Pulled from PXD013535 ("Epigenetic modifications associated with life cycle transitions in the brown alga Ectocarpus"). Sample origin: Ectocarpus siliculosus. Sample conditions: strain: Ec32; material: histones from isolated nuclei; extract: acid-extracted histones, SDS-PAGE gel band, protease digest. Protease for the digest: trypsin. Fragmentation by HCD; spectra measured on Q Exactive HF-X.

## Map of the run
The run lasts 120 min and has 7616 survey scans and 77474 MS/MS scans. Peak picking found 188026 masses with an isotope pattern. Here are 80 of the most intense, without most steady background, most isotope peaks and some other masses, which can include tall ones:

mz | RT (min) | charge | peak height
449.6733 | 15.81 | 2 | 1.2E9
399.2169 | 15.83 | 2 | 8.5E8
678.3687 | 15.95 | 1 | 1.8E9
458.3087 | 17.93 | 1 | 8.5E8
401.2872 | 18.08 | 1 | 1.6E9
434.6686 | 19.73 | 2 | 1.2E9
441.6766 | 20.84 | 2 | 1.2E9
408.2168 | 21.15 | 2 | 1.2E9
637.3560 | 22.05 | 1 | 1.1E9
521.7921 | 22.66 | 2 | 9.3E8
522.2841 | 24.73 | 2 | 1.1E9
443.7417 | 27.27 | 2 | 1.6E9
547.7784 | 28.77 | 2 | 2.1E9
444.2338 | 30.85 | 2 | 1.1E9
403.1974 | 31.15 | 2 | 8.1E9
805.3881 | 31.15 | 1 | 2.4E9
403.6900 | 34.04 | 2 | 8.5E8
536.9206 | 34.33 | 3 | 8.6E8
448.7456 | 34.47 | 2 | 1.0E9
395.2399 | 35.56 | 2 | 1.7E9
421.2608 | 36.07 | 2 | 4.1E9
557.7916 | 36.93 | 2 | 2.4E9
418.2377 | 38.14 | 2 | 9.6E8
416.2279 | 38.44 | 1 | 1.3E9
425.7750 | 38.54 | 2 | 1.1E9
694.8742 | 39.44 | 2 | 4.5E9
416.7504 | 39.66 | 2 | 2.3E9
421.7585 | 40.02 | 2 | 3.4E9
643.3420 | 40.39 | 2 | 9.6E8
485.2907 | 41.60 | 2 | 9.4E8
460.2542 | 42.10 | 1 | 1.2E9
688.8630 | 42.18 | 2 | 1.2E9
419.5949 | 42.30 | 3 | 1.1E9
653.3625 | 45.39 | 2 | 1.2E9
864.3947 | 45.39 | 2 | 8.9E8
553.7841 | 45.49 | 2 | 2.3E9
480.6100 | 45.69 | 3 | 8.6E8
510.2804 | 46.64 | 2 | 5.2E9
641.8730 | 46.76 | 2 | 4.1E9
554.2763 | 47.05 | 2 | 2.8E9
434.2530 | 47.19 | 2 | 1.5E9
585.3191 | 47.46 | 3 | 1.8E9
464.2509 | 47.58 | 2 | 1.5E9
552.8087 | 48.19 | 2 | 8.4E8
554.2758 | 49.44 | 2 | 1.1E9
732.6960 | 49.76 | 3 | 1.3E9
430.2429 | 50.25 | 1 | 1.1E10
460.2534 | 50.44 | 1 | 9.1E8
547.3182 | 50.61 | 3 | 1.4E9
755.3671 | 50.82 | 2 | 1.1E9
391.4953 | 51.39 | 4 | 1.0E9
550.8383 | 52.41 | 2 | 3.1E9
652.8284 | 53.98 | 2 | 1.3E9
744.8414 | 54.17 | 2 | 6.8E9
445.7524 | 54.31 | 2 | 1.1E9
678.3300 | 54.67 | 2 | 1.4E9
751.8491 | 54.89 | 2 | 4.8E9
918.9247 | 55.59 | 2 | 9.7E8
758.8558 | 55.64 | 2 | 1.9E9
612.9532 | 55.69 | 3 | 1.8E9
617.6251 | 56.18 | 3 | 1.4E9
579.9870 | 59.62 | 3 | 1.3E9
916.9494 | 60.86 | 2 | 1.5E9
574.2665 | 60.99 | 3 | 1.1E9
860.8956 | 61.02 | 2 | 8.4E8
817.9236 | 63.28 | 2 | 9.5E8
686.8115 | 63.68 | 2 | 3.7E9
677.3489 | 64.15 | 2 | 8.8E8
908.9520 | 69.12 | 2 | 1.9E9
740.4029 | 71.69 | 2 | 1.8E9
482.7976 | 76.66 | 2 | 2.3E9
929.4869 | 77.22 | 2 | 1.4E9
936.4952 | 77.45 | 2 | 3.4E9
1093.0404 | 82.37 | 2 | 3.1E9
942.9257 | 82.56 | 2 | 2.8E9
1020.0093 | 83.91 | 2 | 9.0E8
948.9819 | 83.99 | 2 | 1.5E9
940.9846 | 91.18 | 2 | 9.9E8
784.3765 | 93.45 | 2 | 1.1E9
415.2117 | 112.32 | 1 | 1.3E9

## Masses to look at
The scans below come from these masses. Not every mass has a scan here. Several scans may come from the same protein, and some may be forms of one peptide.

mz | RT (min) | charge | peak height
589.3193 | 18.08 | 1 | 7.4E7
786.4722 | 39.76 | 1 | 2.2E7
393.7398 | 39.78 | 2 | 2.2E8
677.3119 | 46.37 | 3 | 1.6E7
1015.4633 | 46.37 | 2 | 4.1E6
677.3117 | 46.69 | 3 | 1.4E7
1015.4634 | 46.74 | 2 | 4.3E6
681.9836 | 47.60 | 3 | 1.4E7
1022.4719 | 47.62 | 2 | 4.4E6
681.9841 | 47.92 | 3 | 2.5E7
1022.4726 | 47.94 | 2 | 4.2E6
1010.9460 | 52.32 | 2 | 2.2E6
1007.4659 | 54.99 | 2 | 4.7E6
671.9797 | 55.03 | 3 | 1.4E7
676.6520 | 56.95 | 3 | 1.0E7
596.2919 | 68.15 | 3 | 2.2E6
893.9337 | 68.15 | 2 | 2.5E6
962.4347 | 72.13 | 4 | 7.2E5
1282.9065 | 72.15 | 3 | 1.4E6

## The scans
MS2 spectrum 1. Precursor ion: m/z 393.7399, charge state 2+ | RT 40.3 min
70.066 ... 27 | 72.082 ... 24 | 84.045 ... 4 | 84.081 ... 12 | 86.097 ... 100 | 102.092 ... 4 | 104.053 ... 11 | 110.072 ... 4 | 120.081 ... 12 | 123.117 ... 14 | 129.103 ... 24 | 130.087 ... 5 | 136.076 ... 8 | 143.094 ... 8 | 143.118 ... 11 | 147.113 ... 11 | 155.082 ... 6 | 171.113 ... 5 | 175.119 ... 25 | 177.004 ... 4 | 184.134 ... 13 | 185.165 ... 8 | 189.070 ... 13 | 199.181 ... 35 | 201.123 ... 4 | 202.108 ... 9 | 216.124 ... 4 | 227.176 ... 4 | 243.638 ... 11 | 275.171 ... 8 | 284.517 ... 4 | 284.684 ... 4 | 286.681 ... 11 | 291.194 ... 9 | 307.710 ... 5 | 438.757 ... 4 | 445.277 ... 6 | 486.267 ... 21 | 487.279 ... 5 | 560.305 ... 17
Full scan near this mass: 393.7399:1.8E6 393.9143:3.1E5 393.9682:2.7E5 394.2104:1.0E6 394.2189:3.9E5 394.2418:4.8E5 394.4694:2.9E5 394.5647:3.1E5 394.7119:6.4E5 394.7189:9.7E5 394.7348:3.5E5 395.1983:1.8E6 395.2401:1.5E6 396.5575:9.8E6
Ranked matches:
1. LIDGLGAK: 98%
Fragment assignments: [(86.10, "imm(L/I)"), (199.18, "a_2"), (129.10, "y_1-H2O"), (560.31, "y_6"), (84.08, "imm(K-NH3)"), (147.11, "y_1"), (275.17, "y_3"), (445.28, "y_5"), (130.09, "y_1-NH3"), (227.18, "b_2"), (201.12, "y_2-NH3")]

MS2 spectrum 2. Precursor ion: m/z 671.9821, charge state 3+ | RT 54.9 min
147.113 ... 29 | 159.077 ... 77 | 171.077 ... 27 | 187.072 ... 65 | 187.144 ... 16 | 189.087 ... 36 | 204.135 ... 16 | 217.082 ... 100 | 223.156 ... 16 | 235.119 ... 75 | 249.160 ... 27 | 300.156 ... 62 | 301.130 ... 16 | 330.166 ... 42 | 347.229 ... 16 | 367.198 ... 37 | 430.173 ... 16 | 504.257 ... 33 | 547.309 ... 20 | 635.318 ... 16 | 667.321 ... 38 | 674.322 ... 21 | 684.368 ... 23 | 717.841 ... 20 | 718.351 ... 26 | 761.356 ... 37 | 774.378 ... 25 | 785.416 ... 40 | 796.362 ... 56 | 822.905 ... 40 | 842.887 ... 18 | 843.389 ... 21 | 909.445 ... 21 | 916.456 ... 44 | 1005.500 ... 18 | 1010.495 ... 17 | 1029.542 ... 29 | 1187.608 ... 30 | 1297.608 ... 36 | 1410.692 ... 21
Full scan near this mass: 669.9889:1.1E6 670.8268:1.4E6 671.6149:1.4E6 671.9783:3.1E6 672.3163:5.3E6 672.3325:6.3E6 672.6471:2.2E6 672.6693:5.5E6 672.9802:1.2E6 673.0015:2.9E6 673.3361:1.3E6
Ranked matches:
1. TDLYSSC[+57.0215]GTLMTHAESIK: 99%
Fragment assignments: [(217.08, "b_2"), (916.46, "y_8"), (330.17, "b_3"), (785.42, "y_7"), (761.36, "y_14 2+"), (189.09, "a_2"), (1187.61, "y_11"), (147.11, "y_1"), (1029.54, "y_9"), (684.37, "y_6"), (843.39, "y_15 2+ M+1"), (674.32, "y_12 2+"), (547.31, "y_5"), (717.84, "y_13 2+"), (842.89, "y_15 2+"), (347.23, "y_3")]

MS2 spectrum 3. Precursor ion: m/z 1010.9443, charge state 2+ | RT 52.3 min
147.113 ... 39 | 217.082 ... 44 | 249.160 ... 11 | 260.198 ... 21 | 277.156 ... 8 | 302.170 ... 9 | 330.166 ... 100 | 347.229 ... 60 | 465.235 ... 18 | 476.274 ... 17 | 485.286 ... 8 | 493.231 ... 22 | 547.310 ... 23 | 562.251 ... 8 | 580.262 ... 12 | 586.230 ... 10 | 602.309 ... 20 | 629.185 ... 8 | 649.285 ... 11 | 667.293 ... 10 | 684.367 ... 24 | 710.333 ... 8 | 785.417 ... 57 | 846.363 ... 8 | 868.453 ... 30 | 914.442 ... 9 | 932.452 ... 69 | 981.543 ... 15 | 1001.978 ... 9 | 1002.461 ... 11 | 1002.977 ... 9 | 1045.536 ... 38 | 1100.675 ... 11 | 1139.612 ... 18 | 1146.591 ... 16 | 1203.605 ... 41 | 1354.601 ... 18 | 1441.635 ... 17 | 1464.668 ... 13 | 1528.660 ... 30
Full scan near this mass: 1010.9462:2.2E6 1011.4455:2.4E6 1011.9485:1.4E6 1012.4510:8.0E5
Against scan 2, this peptide measures about 6.95 Da heavier. Shared peaks include that scan's b_2, b_3, y_1, y_3, y_5, y_6 and y_7. Moved by the same mass, divided by the ion's charge: scan 2's y_15 2+ to 846.36.
Ranked matches:
1. TDLYSSC[+47.9847]GTLM[+15.9949]THAESIK: 90%
Fragment assignments: [(330.17, "b_3"), (932.45, "y_8"), (347.23, "y_3"), (785.42, "y_7"), (217.08, "b_2"), (1203.61, "y_11"), (147.11, "y_1"), (1045.54, "y_9"), (1528.66, "y_14"), (868.45, "y_8-CH4SO"), (684.37, "y_6"), (547.31, "y_5"), (493.23, "b_4"), (260.20, "y_2"), (602.31, "y_11 2+"), (1354.60, "y_12"), (1139.61, "y_11-CH4SO"), (465.24, "a_4"), (1441.64, "y_13"), (476.27, "y_4"), (1146.59, "y_10"), (981.54, "y_9-CH4SO"), (1464.67, "y_14-CH4SO"), (580.26, "b_5"), (249.16, "internal LY-CO"), (649.29, "b_6-H2O"), (667.29, "b_6"), (302.17, "a_3"), (914.44, "y_8-H2O"), (277.16, "internal LY"), (846.36, "y_15 2+"), (562.25, "b_5-H2O")]

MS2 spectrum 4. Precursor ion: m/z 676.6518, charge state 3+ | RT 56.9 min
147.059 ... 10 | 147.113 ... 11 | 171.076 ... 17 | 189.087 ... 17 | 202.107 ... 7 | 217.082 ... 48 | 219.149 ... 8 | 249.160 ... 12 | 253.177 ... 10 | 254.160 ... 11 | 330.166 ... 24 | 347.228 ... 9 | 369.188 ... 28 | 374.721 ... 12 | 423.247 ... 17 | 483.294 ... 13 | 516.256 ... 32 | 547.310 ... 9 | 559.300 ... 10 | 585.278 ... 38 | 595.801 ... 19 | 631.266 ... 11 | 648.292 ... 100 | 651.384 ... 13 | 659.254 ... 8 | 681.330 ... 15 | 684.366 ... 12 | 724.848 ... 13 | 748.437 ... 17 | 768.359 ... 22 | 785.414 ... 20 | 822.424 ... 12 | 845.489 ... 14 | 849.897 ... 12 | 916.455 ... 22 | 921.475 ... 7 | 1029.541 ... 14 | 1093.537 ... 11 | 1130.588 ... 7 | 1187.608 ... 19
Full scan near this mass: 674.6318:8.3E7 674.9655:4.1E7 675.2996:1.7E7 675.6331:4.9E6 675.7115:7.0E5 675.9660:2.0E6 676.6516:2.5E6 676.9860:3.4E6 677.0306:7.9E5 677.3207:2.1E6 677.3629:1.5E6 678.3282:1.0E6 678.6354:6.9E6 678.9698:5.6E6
Compared with scan 2, the neutral mass is about 14.01 Da heavier. Recurring here: that scan's y_1, y_3, y_5, y_6, y_7, y_8, y_9 and y_11. Moved by the same mass, divided by the ion's charge: scan 2's y_12 2+ to 681.33, y_13 2+ to 724.85, y_14 2+ to 768.36, y_15 2+ to 849.90.
Ranked matches:
1. TDLYSSC[+71.0371]GTLMTHAESIK: 90%
Fragment assignments: [(217.08, "b_2"), (330.17, "b_3"), (916.46, "y_8"), (768.36, "y_14 2+"), (785.41, "y_7"), (1187.61, "y_11"), (189.09, "a_2"), (681.33, "y_12 2+"), (1029.54, "y_9"), (724.85, "y_13 2+"), (849.90, "y_15 2+"), (684.37, "y_6"), (147.11, "y_1"), (347.23, "y_3"), (547.31, "y_5"), (1130.59, "y_10")]

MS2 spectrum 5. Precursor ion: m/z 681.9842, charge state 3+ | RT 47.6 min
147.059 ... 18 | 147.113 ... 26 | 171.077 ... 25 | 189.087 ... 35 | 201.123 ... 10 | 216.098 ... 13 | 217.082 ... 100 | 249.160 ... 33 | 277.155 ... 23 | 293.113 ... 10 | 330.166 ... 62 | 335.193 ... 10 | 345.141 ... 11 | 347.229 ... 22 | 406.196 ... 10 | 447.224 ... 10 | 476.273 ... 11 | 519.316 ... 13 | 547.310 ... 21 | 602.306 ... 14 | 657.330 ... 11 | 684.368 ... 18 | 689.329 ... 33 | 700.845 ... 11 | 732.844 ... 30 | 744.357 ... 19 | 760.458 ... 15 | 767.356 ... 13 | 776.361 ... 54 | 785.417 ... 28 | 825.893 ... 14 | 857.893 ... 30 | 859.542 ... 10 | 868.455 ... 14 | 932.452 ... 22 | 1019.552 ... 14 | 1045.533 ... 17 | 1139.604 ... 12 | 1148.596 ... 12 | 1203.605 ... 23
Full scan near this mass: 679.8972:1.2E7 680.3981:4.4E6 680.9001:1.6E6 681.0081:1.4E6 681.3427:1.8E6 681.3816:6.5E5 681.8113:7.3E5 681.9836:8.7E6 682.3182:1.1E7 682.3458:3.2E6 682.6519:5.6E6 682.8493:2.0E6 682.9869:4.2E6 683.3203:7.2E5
Against scan 4, the neutral mass is about 16.00 Da heavier. Recurring here: scan 4's b_2, b_3, y_1, y_3, y_5, y_6 and y_7. Shifted by that mass, divided by the ion's charge: that scan's y_8 to 932.45, y_9 to 1045.53, y_11 to 1203.61, y_12 2+ to 689.33, y_13 2+ to 732.84.
Ranked matches:
1. TDLYSSC[+71.0371]GTLM[+15.9949]THAESIK: 90%
Fragment assignments: [(217.08, "b_2"), (330.17, "b_3"), (776.36, "y_14 2+"), (189.09, "a_2"), (689.33, "y_12 2+"), (249.16, "internal LY-CO"), (732.84, "y_13 2+"), (857.89, "y_15 2+"), (785.42, "y_7"), (147.11, "y_1"), (1203.61, "y_11"), (277.16, "internal LY"), (932.45, "y_8"), (347.23, "y_3"), (547.31, "y_5"), (744.36, "y_14-CH4SO 2+"), (684.37, "y_6"), (1045.53, "y_9"), (825.89, "y_15-CH4SO 2+"), (602.31, "y_11 2+"), (868.46, "y_8-CH4SO"), (767.36, "y_14-H2O 2+"), (1139.60, "y_11-CH4SO"), (476.27, "y_4"), (700.85, "y_13-CH4SO 2+"), (657.33, "y_12-CH4SO 2+"), (201.12, "internal SI")]

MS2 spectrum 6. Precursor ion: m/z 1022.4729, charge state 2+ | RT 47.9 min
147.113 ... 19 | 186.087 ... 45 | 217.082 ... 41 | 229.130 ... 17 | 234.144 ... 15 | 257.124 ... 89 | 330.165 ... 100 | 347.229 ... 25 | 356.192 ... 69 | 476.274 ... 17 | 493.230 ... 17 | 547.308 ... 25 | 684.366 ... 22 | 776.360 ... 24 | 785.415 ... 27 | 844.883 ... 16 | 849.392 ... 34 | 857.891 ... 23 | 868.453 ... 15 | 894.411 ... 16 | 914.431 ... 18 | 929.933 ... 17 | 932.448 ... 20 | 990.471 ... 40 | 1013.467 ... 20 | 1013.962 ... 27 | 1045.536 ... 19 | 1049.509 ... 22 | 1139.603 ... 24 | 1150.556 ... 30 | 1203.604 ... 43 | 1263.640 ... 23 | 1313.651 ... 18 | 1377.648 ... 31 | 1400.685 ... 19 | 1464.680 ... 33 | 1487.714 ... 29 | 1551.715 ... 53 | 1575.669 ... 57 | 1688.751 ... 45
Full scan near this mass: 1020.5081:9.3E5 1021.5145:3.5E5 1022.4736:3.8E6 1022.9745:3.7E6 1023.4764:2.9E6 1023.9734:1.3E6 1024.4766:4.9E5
Same neutral mass as scan 5, at another charge and at about the same time. The peaks in common include scan 5's y_5, y_6, y_7, y_8, y_9, y_11, y_14 2+ and y_15 2+.
Ranked matches:
1. TDLYSSC[+71.0371]GTLM[+15.9949]THAESIK: 90%
Fragment assignments: [(330.17, "b_3"), (1551.72, "y_14"), (1203.60, "y_11"), (217.08, "b_2"), (990.47, "prec-CH4SO 2+"), (1464.68, "y_13"), (1377.65, "y_12"), (1487.71, "y_14-CH4SO"), (785.42, "y_7"), (1013.96, "prec-NH3 2+"), (547.31, "y_5"), (347.23, "y_3"), (1139.60, "y_11-CH4SO"), (776.36, "y_14 2+"), (857.89, "y_15 2+"), (684.37, "y_6"), (932.45, "y_8"), (1013.47, "prec-H2O 2+"), (147.11, "y_1"), (1045.54, "y_9"), (1400.69, "y_13-CH4SO"), (914.43, "y_16 2+"), (1313.65, "y_12-CH4SO"), (493.23, "b_4"), (476.27, "y_4"), (868.45, "y_8-CH4SO")]

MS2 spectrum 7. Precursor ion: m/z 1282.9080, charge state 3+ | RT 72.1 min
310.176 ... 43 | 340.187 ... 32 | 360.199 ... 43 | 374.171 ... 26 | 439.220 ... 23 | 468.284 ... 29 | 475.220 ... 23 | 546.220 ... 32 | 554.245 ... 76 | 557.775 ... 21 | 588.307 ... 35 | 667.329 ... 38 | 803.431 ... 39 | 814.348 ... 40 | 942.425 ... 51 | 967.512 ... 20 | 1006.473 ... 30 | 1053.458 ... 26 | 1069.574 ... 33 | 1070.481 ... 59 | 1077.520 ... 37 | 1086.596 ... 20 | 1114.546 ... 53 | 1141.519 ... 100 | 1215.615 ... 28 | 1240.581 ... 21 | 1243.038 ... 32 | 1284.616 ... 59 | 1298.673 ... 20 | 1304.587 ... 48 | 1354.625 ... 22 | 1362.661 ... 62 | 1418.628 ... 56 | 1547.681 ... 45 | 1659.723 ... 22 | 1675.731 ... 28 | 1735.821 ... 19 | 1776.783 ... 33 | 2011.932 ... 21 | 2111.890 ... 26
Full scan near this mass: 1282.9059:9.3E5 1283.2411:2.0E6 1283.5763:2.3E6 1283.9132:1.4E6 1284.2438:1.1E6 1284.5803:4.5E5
Ranked matches:
1. FTPELKSPSVEM[+15.9949]PFEGDYTQENYAQQM[+15.9949]IDEYK: 99%
Fragment assignments: [(1141.52, "y_9"), (554.25, "y_4"), (1362.66, "b_12"), (1070.48, "y_8"), (1418.63, "y_11"), (942.43, "y_7"), (1304.59, "y_10"), (1547.68, "y_12"), (310.18, "y_2"), (803.43, "b_7"), (667.33, "y_5"), (1077.52, "y_9-CH4SO"), (588.31, "b_5"), (1776.78, "y_14"), (1243.04, "y_20 2+"), (546.22, "internal PFEGD"), (340.19, "internal PEL"), (468.28, "internal PELK"), (1675.73, "y_13"), (1215.62, "b_11"), (374.17, "internal PFE"), (1053.46, "y_8-NH3"), (2111.89, "y_17"), (475.22, "b_4"), (439.22, "y_3"), (1354.63, "y_11-CH4SO"), (1240.58, "y_10-CH4SO"), (1086.60, "b_10"), (1298.67, "b_12-CH4SO"), (1735.82, "b_15")]

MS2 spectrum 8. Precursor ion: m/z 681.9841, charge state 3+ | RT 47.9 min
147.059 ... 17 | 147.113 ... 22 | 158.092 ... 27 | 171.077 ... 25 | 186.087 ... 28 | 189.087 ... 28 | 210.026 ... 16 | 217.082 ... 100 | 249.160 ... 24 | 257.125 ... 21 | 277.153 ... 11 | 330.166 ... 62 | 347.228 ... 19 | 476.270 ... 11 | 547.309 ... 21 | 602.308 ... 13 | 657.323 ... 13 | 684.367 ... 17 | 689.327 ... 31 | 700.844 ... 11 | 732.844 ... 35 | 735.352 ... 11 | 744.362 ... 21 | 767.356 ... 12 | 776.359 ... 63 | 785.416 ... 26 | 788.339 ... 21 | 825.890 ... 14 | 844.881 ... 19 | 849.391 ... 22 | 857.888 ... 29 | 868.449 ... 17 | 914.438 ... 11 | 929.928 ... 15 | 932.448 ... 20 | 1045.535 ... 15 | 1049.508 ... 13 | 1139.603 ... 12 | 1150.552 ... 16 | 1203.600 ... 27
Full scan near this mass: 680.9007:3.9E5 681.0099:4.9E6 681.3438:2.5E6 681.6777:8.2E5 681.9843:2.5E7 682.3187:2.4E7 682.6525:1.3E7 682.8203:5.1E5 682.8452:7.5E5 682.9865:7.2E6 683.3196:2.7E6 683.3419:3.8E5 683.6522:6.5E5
The same precursor as scan 5 and at about the same time. Shared peaks include scan 5's y_8, y_9, y_11, y_11 2+, y_12 2+, y_13 2+, y_14 2+ and y_15 2+.
Ranked matches:
1. TDLYSSC[+71.0371]GTLM[+15.9949]THAESIK: 90%
Fragment assignments: [(217.08, "b_2"), (776.36, "y_14 2+"), (330.17, "b_3"), (732.84, "y_13 2+"), (689.33, "y_12 2+"), (857.89, "y_15 2+"), (189.09, "a_2"), (1203.60, "y_11"), (785.42, "y_7"), (249.16, "internal LY-CO"), (147.11, "y_1"), (547.31, "y_5"), (744.36, "y_14-CH4SO 2+"), (932.45, "y_8"), (347.23, "y_3"), (868.45, "y_8-CH4SO"), (684.37, "y_6"), (1045.54, "y_9"), (825.89, "y_15-CH4SO 2+"), (602.31, "y_11 2+"), (767.36, "y_14-H2O 2+"), (1139.60, "y_11-CH4SO"), (476.27, "y_4"), (700.84, "y_13-CH4SO 2+"), (914.44, "y_16 2+"), (277.15, "internal LY")]

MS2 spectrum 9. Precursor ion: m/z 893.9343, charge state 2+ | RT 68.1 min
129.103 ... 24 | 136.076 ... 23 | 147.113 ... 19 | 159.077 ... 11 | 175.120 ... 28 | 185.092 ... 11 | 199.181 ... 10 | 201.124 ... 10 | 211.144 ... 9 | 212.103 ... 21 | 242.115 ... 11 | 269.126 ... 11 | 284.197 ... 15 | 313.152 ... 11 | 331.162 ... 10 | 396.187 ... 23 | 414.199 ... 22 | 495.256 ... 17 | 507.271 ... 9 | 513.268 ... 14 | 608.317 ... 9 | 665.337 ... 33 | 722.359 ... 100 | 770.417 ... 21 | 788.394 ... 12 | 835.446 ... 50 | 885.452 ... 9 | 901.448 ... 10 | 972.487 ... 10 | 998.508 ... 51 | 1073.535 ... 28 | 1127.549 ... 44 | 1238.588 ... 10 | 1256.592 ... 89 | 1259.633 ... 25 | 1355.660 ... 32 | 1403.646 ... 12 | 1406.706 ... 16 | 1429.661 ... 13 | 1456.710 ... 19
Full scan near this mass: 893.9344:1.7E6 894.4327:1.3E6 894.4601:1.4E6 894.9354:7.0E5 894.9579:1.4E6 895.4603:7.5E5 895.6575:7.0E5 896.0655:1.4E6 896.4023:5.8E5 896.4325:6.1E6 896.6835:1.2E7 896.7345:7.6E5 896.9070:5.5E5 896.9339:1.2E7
Ranked matches:
1. ASATTVEEYLGGTANFR: 99%
Fragment assignments: [(722.36, "y_7"), (1256.59, "y_11"), (998.51, "y_9"), (835.45, "y_8"), (1127.55, "y_10"), (665.34, "y_6"), (1355.66, "y_12"), (175.12, "y_1"), (136.08, "imm(Y)"), (414.20, "b_5-H2O"), (212.10, "b_3-H2O"), (1456.71, "y_13"), (513.27, "b_6-H2O"), (313.15, "b_4-H2O"), (159.08, "b_2"), (201.12, "internal TV"), (331.16, "b_4"), (1238.59, "y_11-H2O"), (507.27, "y_4"), (608.32, "y_5")]

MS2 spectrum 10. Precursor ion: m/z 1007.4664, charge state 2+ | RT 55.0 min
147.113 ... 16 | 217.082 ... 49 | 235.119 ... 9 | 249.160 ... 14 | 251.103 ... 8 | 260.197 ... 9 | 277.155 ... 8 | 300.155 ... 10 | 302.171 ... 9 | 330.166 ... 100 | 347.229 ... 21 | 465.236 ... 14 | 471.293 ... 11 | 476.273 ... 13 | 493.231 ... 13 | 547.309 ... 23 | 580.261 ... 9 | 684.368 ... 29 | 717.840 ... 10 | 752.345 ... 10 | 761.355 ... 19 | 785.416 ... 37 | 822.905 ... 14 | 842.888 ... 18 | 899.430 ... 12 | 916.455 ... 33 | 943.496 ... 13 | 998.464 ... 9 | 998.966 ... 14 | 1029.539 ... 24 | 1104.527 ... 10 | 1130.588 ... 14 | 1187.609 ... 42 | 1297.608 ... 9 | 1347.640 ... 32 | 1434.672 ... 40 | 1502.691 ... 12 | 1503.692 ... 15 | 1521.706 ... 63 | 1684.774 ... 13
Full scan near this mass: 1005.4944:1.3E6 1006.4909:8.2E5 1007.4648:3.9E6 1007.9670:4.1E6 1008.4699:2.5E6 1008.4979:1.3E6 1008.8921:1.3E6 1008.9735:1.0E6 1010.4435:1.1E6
The same neutral mass as scan 2, in a different charge state and at about the same time. Shared peaks include that scan's y_6, y_7, y_8, y_9, y_11, y_13 2+, y_14 2+ and y_15 2+.
Ranked matches:
1. TDLYSSC[+57.0215]GTLMTHAESIK: 99%
Fragment assignments: [(330.17, "b_3"), (1521.71, "y_14"), (217.08, "b_2"), (1187.61, "y_11"), (1434.67, "y_13"), (785.42, "y_7"), (916.46, "y_8"), (1347.64, "y_12"), (684.37, "y_6"), (1029.54, "y_9"), (547.31, "y_5"), (347.23, "y_3"), (761.36, "y_14 2+"), (842.89, "y_15 2+"), (147.11, "y_1"), (1503.69, "y_14-H2O"), (465.24, "a_4"), (998.97, "prec-H2O 2+ M+1"), (249.16, "internal LY-CO"), (1130.59, "y_10"), (476.27, "y_4"), (1684.77, "y_15"), (493.23, "b_4"), (899.43, "y_16 2+"), (752.35, "y_14-H2O 2+"), (717.84, "y_13 2+"), (580.26, "b_5"), (998.46, "prec-H2O 2+"), (260.20, "y_2"), (302.17, "a_3"), (277.16, "internal LY"), (251.10, "internal YS")]

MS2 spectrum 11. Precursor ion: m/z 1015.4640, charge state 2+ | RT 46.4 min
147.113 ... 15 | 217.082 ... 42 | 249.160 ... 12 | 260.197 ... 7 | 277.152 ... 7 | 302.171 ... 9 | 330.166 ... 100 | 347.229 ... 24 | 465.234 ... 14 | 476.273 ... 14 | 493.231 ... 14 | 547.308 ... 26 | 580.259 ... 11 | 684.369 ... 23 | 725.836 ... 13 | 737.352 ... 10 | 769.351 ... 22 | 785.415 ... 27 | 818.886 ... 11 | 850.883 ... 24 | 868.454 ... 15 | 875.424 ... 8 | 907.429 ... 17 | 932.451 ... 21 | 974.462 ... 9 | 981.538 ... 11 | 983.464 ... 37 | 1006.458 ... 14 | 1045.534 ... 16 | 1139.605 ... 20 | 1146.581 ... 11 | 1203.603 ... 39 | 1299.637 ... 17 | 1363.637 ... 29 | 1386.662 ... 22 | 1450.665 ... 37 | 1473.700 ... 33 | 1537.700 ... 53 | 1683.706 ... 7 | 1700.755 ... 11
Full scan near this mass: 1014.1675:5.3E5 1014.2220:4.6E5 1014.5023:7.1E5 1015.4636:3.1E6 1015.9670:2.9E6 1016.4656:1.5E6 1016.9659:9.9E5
Relative to scan 3, this peptide measures about 9.04 Da heavier. Recurring here: scan 3's y_4, y_5, y_6, y_7, y_8, y_9, y_10 and y_11. Moved by the same mass, divided by the ion's charge: that scan's y_12 to 1363.64, y_13 to 1450.67, y_14 to 1537.70, y_15 2+ to 850.88.
Ranked matches:
1. TDLYSSC[+57.0215]GTLM[+15.9949]THAESIK: 99%
Fragment assignments: [(330.17, "b_3"), (1537.70, "y_14"), (217.08, "b_2"), (1203.60, "y_11"), (1450.67, "y_13"), (983.46, "prec-CH4SO 2+"), (1473.70, "y_14-CH4SO"), (1363.64, "y_12"), (785.42, "y_7"), (547.31, "y_5"), (850.88, "y_15 2+"), (347.23, "y_3"), (684.37, "y_6"), (1386.66, "y_13-CH4SO"), (769.35, "y_14 2+"), (932.45, "y_8"), (1139.61, "y_11-CH4SO"), (907.43, "y_16 2+"), (1299.64, "y_12-CH4SO"), (1045.53, "y_9"), (868.45, "y_8-CH4SO"), (147.11, "y_1"), (465.23, "a_4"), (476.27, "y_4"), (493.23, "b_4"), (1006.46, "prec-H2O 2+"), (725.84, "y_13 2+"), (249.16, "internal LY-CO"), (818.89, "y_15-CH4SO 2+"), (1700.76, "y_15"), (1146.58, "y_10"), (580.26, "b_5"), (981.54, "y_9-CH4SO"), (737.35, "y_14-CH4SO 2+"), (302.17, "a_3"), (875.42, "y_16-CH4SO 2+"), (260.20, "y_2"), (1683.71, "b_15"), (277.15, "internal LY")]

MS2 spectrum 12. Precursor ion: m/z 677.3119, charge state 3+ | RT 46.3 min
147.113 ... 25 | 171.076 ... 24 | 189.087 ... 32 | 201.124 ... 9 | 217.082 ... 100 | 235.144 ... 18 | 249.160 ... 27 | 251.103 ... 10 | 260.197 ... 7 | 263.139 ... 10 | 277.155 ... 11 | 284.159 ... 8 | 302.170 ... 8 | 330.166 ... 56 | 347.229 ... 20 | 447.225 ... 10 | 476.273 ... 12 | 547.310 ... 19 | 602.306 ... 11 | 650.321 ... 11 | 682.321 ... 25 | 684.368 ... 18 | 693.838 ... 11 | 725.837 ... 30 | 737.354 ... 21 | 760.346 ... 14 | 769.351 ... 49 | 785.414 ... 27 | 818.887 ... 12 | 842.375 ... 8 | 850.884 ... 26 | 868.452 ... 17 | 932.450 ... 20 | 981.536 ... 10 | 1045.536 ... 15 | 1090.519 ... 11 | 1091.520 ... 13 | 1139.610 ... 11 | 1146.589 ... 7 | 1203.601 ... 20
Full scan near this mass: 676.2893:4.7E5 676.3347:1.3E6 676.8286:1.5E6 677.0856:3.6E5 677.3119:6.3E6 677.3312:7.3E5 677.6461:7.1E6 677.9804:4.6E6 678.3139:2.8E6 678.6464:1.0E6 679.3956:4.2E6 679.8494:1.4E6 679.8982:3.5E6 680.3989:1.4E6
Same neutral mass as scan 11, in a different charge state and at about the same time. Shared peaks include that scan's y_7, y_8, y_9, y_10, y_11, y_13 2+, y_14 2+ and y_15 2+.
Ranked matches:
1. TDLYSSC[+57.0215]GTLM[+15.9949]THAESIK: 99%
Fragment assignments: [(217.08, "b_2"), (330.17, "b_3"), (769.35, "y_14 2+"), (189.09, "a_2"), (725.84, "y_13 2+"), (785.41, "y_7"), (249.16, "internal LY-CO"), (850.88, "y_15 2+"), (682.32, "y_12 2+"), (147.11, "y_1"), (737.35, "y_14-CH4SO 2+"), (1203.60, "y_11"), (932.45, "y_8"), (347.23, "y_3"), (547.31, "y_5"), (684.37, "y_6"), (868.45, "y_8-CH4SO"), (1045.54, "y_9"), (760.35, "y_14-H2O 2+"), (818.89, "y_15-CH4SO 2+"), (476.27, "y_4"), (693.84, "y_13-CH4SO 2+"), (277.16, "internal LY"), (650.32, "y_12-CH4SO 2+"), (1139.61, "y_11-CH4SO"), (602.31, "y_11 2+"), (251.10, "internal YS"), (981.54, "y_9-CH4SO"), (201.12, "internal SI"), (302.17, "a_3"), (842.38, "y_15-NH3 2+"), (1146.59, "y_10"), (260.20, "y_2")]

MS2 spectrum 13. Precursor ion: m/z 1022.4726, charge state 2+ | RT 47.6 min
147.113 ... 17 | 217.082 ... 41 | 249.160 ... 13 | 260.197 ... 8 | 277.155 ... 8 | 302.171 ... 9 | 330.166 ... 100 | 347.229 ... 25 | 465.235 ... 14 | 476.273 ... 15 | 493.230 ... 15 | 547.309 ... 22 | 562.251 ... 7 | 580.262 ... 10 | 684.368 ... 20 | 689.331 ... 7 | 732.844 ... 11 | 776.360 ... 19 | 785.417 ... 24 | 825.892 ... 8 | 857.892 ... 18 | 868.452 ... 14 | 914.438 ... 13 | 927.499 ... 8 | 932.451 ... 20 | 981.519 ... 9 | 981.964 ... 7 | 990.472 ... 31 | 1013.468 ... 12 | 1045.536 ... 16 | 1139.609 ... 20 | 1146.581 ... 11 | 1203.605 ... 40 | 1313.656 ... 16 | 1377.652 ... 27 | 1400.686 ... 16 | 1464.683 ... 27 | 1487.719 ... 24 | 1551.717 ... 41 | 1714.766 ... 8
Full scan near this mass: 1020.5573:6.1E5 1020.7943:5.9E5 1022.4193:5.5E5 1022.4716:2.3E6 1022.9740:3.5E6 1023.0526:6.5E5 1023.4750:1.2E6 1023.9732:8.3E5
The same neutral mass as scan 5, in a different charge state and at about the same time. Shared peaks include scan 5's y_7, y_8, y_9, y_11, y_12 2+, y_13 2+, y_14 2+ and y_15 2+.
Ranked matches:
1. TDLYSSC[+71.0371]GTLM[+15.9949]THAESIK: 90%
Fragment assignments: [(330.17, "b_3"), (217.08, "b_2"), (1551.72, "y_14"), (1203.61, "y_11"), (990.47, "prec-CH4SO 2+"), (1464.68, "y_13"), (1377.65, "y_12"), (347.23, "y_3"), (1487.72, "y_14-CH4SO"), (785.42, "y_7"), (547.31, "y_5"), (1139.61, "y_11-CH4SO"), (684.37, "y_6"), (932.45, "y_8"), (776.36, "y_14 2+"), (857.89, "y_15 2+"), (147.11, "y_1"), (1045.54, "y_9"), (1400.69, "y_13-CH4SO"), (1313.66, "y_12-CH4SO"), (493.23, "b_4"), (476.27, "y_4"), (868.45, "y_8-CH4SO"), (465.24, "a_4"), (914.44, "y_16 2+"), (249.16, "internal LY-CO"), (1013.47, "prec-H2O 2+"), (1146.58, "y_10"), (732.84, "y_13 2+"), (580.26, "b_5"), (302.17, "a_3"), (825.89, "y_15-CH4SO 2+"), (277.16, "internal LY"), (260.20, "y_2"), (1714.77, "y_15"), (689.33, "y_12 2+"), (562.25, "b_5-H2O")]

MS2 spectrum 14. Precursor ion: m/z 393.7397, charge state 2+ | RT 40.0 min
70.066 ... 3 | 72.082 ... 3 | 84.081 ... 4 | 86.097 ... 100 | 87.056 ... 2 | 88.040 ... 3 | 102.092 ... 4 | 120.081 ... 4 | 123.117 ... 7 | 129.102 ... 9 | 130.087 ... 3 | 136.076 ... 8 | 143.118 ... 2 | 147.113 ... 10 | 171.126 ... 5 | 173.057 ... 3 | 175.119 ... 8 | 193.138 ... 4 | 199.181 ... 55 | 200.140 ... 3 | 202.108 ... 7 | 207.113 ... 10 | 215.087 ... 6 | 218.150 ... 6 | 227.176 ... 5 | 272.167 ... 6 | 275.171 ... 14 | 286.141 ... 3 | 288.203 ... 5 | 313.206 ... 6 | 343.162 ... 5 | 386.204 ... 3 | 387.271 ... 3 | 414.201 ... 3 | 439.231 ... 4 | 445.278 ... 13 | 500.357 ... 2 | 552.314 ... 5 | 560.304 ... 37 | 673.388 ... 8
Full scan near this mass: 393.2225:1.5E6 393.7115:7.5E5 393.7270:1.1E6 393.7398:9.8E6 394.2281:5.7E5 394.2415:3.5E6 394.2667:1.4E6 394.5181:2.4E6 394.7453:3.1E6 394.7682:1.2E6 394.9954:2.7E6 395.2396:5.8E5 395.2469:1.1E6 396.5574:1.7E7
The same precursor as scan 1 and at about the same time. The peaks in common include that scan's b_2, y_1, y_3, y_5 and y_6.
Ranked matches:
1. LIDGLGAK: 99%
Fragment assignments: [(86.10, "imm(L/I)"), (199.18, "a_2"), (560.30, "y_6"), (275.17, "y_3"), (445.28, "y_5"), (147.11, "y_1"), (129.10, "y_1-H2O"), (673.39, "y_7"), (218.15, "y_2"), (227.18, "b_2"), (343.16, "internal DGLG"), (84.08, "imm(K-NH3)"), (286.14, "internal IDG"), (88.04, "imm(D)"), (130.09, "y_1-NH3"), (200.14, "y_2-H2O"), (173.06, "internal DG")]

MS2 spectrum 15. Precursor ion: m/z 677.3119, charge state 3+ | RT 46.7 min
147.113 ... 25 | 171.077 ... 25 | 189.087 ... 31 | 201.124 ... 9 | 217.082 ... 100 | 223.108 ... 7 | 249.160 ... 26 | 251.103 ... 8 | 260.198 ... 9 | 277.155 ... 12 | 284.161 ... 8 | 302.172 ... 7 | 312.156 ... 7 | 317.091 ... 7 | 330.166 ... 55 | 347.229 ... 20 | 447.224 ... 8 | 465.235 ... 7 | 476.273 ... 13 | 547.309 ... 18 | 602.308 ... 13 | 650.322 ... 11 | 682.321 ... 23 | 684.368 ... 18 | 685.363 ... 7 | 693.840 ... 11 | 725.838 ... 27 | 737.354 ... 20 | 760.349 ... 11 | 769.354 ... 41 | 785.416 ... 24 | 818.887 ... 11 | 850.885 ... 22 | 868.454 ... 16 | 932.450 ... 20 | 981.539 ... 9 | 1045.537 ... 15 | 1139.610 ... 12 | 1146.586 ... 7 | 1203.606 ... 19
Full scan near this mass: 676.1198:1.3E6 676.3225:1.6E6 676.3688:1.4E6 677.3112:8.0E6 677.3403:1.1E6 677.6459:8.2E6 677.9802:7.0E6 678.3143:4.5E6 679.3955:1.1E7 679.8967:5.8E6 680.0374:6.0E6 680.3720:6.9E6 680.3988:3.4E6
Same precursor as scan 12 and at about the same time. The peaks in common include that scan's y_9, y_10, y_11, y_11 2+, y_12 2+, y_13 2+, y_14 2+ and y_15 2+.
Ranked matches:
1. TDLYSSC[+57.0215]GTLM[+15.9949]THAESIK: 99%
Fragment assignments: [(217.08, "b_2"), (330.17, "b_3"), (769.35, "y_14 2+"), (189.09, "a_2"), (725.84, "y_13 2+"), (249.16, "internal LY-CO"), (147.11, "y_1"), (785.42, "y_7"), (682.32, "y_12 2+"), (850.89, "y_15 2+"), (737.35, "y_14-CH4SO 2+"), (932.45, "y_8"), (347.23, "y_3"), (1203.61, "y_11"), (547.31, "y_5"), (684.37, "y_6"), (868.45, "y_8-CH4SO"), (1045.54, "y_9"), (602.31, "y_11 2+"), (476.27, "y_4"), (277.16, "internal LY"), (1139.61, "y_11-CH4SO"), (693.84, "y_13-CH4SO 2+"), (760.35, "y_14-H2O 2+"), (818.89, "y_15-CH4SO 2+"), (650.32, "y_12-CH4SO 2+"), (981.54, "y_9-CH4SO"), (201.12, "internal SI"), (260.20, "y_2"), (251.10, "internal YS"), (302.17, "a_3"), (312.16, "b_3-H2O"), (223.11, "internal YS-CO"), (1146.59, "y_10")]

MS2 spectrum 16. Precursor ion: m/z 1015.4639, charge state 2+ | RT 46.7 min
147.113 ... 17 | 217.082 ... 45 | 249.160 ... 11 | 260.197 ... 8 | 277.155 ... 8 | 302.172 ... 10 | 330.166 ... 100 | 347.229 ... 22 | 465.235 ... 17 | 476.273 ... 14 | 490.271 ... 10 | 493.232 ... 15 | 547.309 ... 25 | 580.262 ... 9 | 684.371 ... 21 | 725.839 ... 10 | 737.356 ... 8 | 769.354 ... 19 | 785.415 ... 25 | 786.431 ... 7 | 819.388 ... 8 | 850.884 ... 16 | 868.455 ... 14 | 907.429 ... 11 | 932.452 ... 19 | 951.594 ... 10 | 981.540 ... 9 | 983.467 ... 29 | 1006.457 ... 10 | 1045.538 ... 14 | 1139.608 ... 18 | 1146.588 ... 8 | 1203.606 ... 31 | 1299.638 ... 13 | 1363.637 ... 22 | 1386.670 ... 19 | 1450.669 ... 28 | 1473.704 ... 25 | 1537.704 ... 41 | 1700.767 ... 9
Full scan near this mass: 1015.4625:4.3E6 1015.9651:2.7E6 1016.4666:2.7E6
Same precursor as scan 11 and at about the same time. The peaks in common include that scan's y_12, y_13, y_13 2+, y_14, y_14 2+, y_15, y_15 2+ and y_16 2+.
Ranked matches:
1. TDLYSSC[+57.0215]GTLM[+15.9949]THAESIK: 99%
Fragment assignments: [(330.17, "b_3"), (217.08, "b_2"), (1537.70, "y_14"), (1203.61, "y_11"), (983.47, "prec-CH4SO 2+"), (1450.67, "y_13"), (547.31, "y_5"), (1473.70, "y_14-CH4SO"), (785.42, "y_7"), (1363.64, "y_12"), (347.23, "y_3"), (684.37, "y_6"), (769.35, "y_14 2+"), (1386.67, "y_13-CH4SO"), (932.45, "y_8"), (1139.61, "y_11-CH4SO"), (147.11, "y_1"), (465.24, "a_4"), (850.88, "y_15 2+"), (493.23, "b_4"), (868.46, "y_8-CH4SO"), (476.27, "y_4"), (1045.54, "y_9"), (1299.64, "y_12-CH4SO"), (249.16, "internal LY-CO"), (907.43, "y_16 2+"), (725.84, "y_13 2+"), (302.17, "a_3"), (1006.46, "prec-H2O 2+"), (981.54, "y_9-CH4SO"), (580.26, "b_5"), (1700.77, "y_15"), (277.16, "internal LY"), (1146.59, "y_10"), (260.20, "y_2"), (737.36, "y_14-CH4SO 2+")]

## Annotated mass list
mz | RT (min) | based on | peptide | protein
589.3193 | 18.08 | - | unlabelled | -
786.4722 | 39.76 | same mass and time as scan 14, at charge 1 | LIDGLGAK | glycerophosphodiester phosphodiesterase (D8LEK2)
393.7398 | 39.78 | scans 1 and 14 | LIDGLGAK | glycerophosphodiester phosphodiesterase (D8LEK2)
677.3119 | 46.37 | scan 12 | TDLYSSC[+57.0215]GTLM[+15.9949]THAESIK | glycerophosphodiester phosphodiesterase (D8LEK2)
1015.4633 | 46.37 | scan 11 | TDLYSSC[+57.0215]GTLM[+15.9949]THAESIK | glycerophosphodiester phosphodiesterase (D8LEK2)
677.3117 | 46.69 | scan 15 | TDLYSSC[+57.0215]GTLM[+15.9949]THAESIK | glycerophosphodiester phosphodiesterase (D8LEK2)
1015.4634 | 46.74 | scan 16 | TDLYSSC[+57.0215]GTLM[+15.9949]THAESIK | glycerophosphodiester phosphodiesterase (D8LEK2)
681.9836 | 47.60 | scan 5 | TDLYSSC[+71.0371]GTLM[+15.9949]THAESIK | glycerophosphodiester phosphodiesterase (D8LEK2)
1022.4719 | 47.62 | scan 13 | TDLYSSC[+71.0371]GTLM[+15.9949]THAESIK | glycerophosphodiester phosphodiesterase (D8LEK2)
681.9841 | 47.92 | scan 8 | TDLYSSC[+71.0371]GTLM[+15.9949]THAESIK | glycerophosphodiester phosphodiesterase (D8LEK2)
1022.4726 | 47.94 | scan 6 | TDLYSSC[+71.0371]GTLM[+15.9949]THAESIK | glycerophosphodiester phosphodiesterase (D8LEK2)
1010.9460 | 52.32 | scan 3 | TDLYSSC[+47.9847]GTLM[+15.9949]THAESIK | glycerophosphodiester phosphodiesterase (D8LEK2)
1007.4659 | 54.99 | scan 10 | TDLYSSC[+57.0215]GTLMTHAESIK | glycerophosphodiester phosphodiesterase (D8LEK2)
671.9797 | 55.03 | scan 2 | TDLYSSC[+57.0215]GTLMTHAESIK | glycerophosphodiester phosphodiesterase (D8LEK2)
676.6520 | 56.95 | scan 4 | TDLYSSC[+71.0371]GTLMTHAESIK | glycerophosphodiester phosphodiesterase (D8LEK2)
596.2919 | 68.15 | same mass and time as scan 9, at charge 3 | ASATTVEEYLGGTANFR | glycerophosphodiester phosphodiesterase (D8LEK2)
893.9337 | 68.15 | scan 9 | ASATTVEEYLGGTANFR | glycerophosphodiester phosphodiesterase (D8LEK2)
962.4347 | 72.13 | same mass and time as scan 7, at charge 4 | FTPELKSPSVEM[+15.9949]PFEGDYTQENYAQQM[+15.9949]IDEYK | glycerophosphodiester phosphodiesterase (D8LEK2)
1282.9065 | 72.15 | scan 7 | FTPELKSPSVEM[+15.9949]PFEGDYTQENYAQQM[+15.9949]IDEYK | glycerophosphodiester phosphodiesterase (D8LEK2)

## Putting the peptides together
- Scans 1, 2, 3, 4, 5, 6, 7, 8, 9, 10, 11, 12, 13, 14, 15 and 16: 4 peptides of glycerophosphodiester phosphodiesterase (Esi_0132_0008, D8LEK2). These scans cover residues 175-249 of its 416 residues.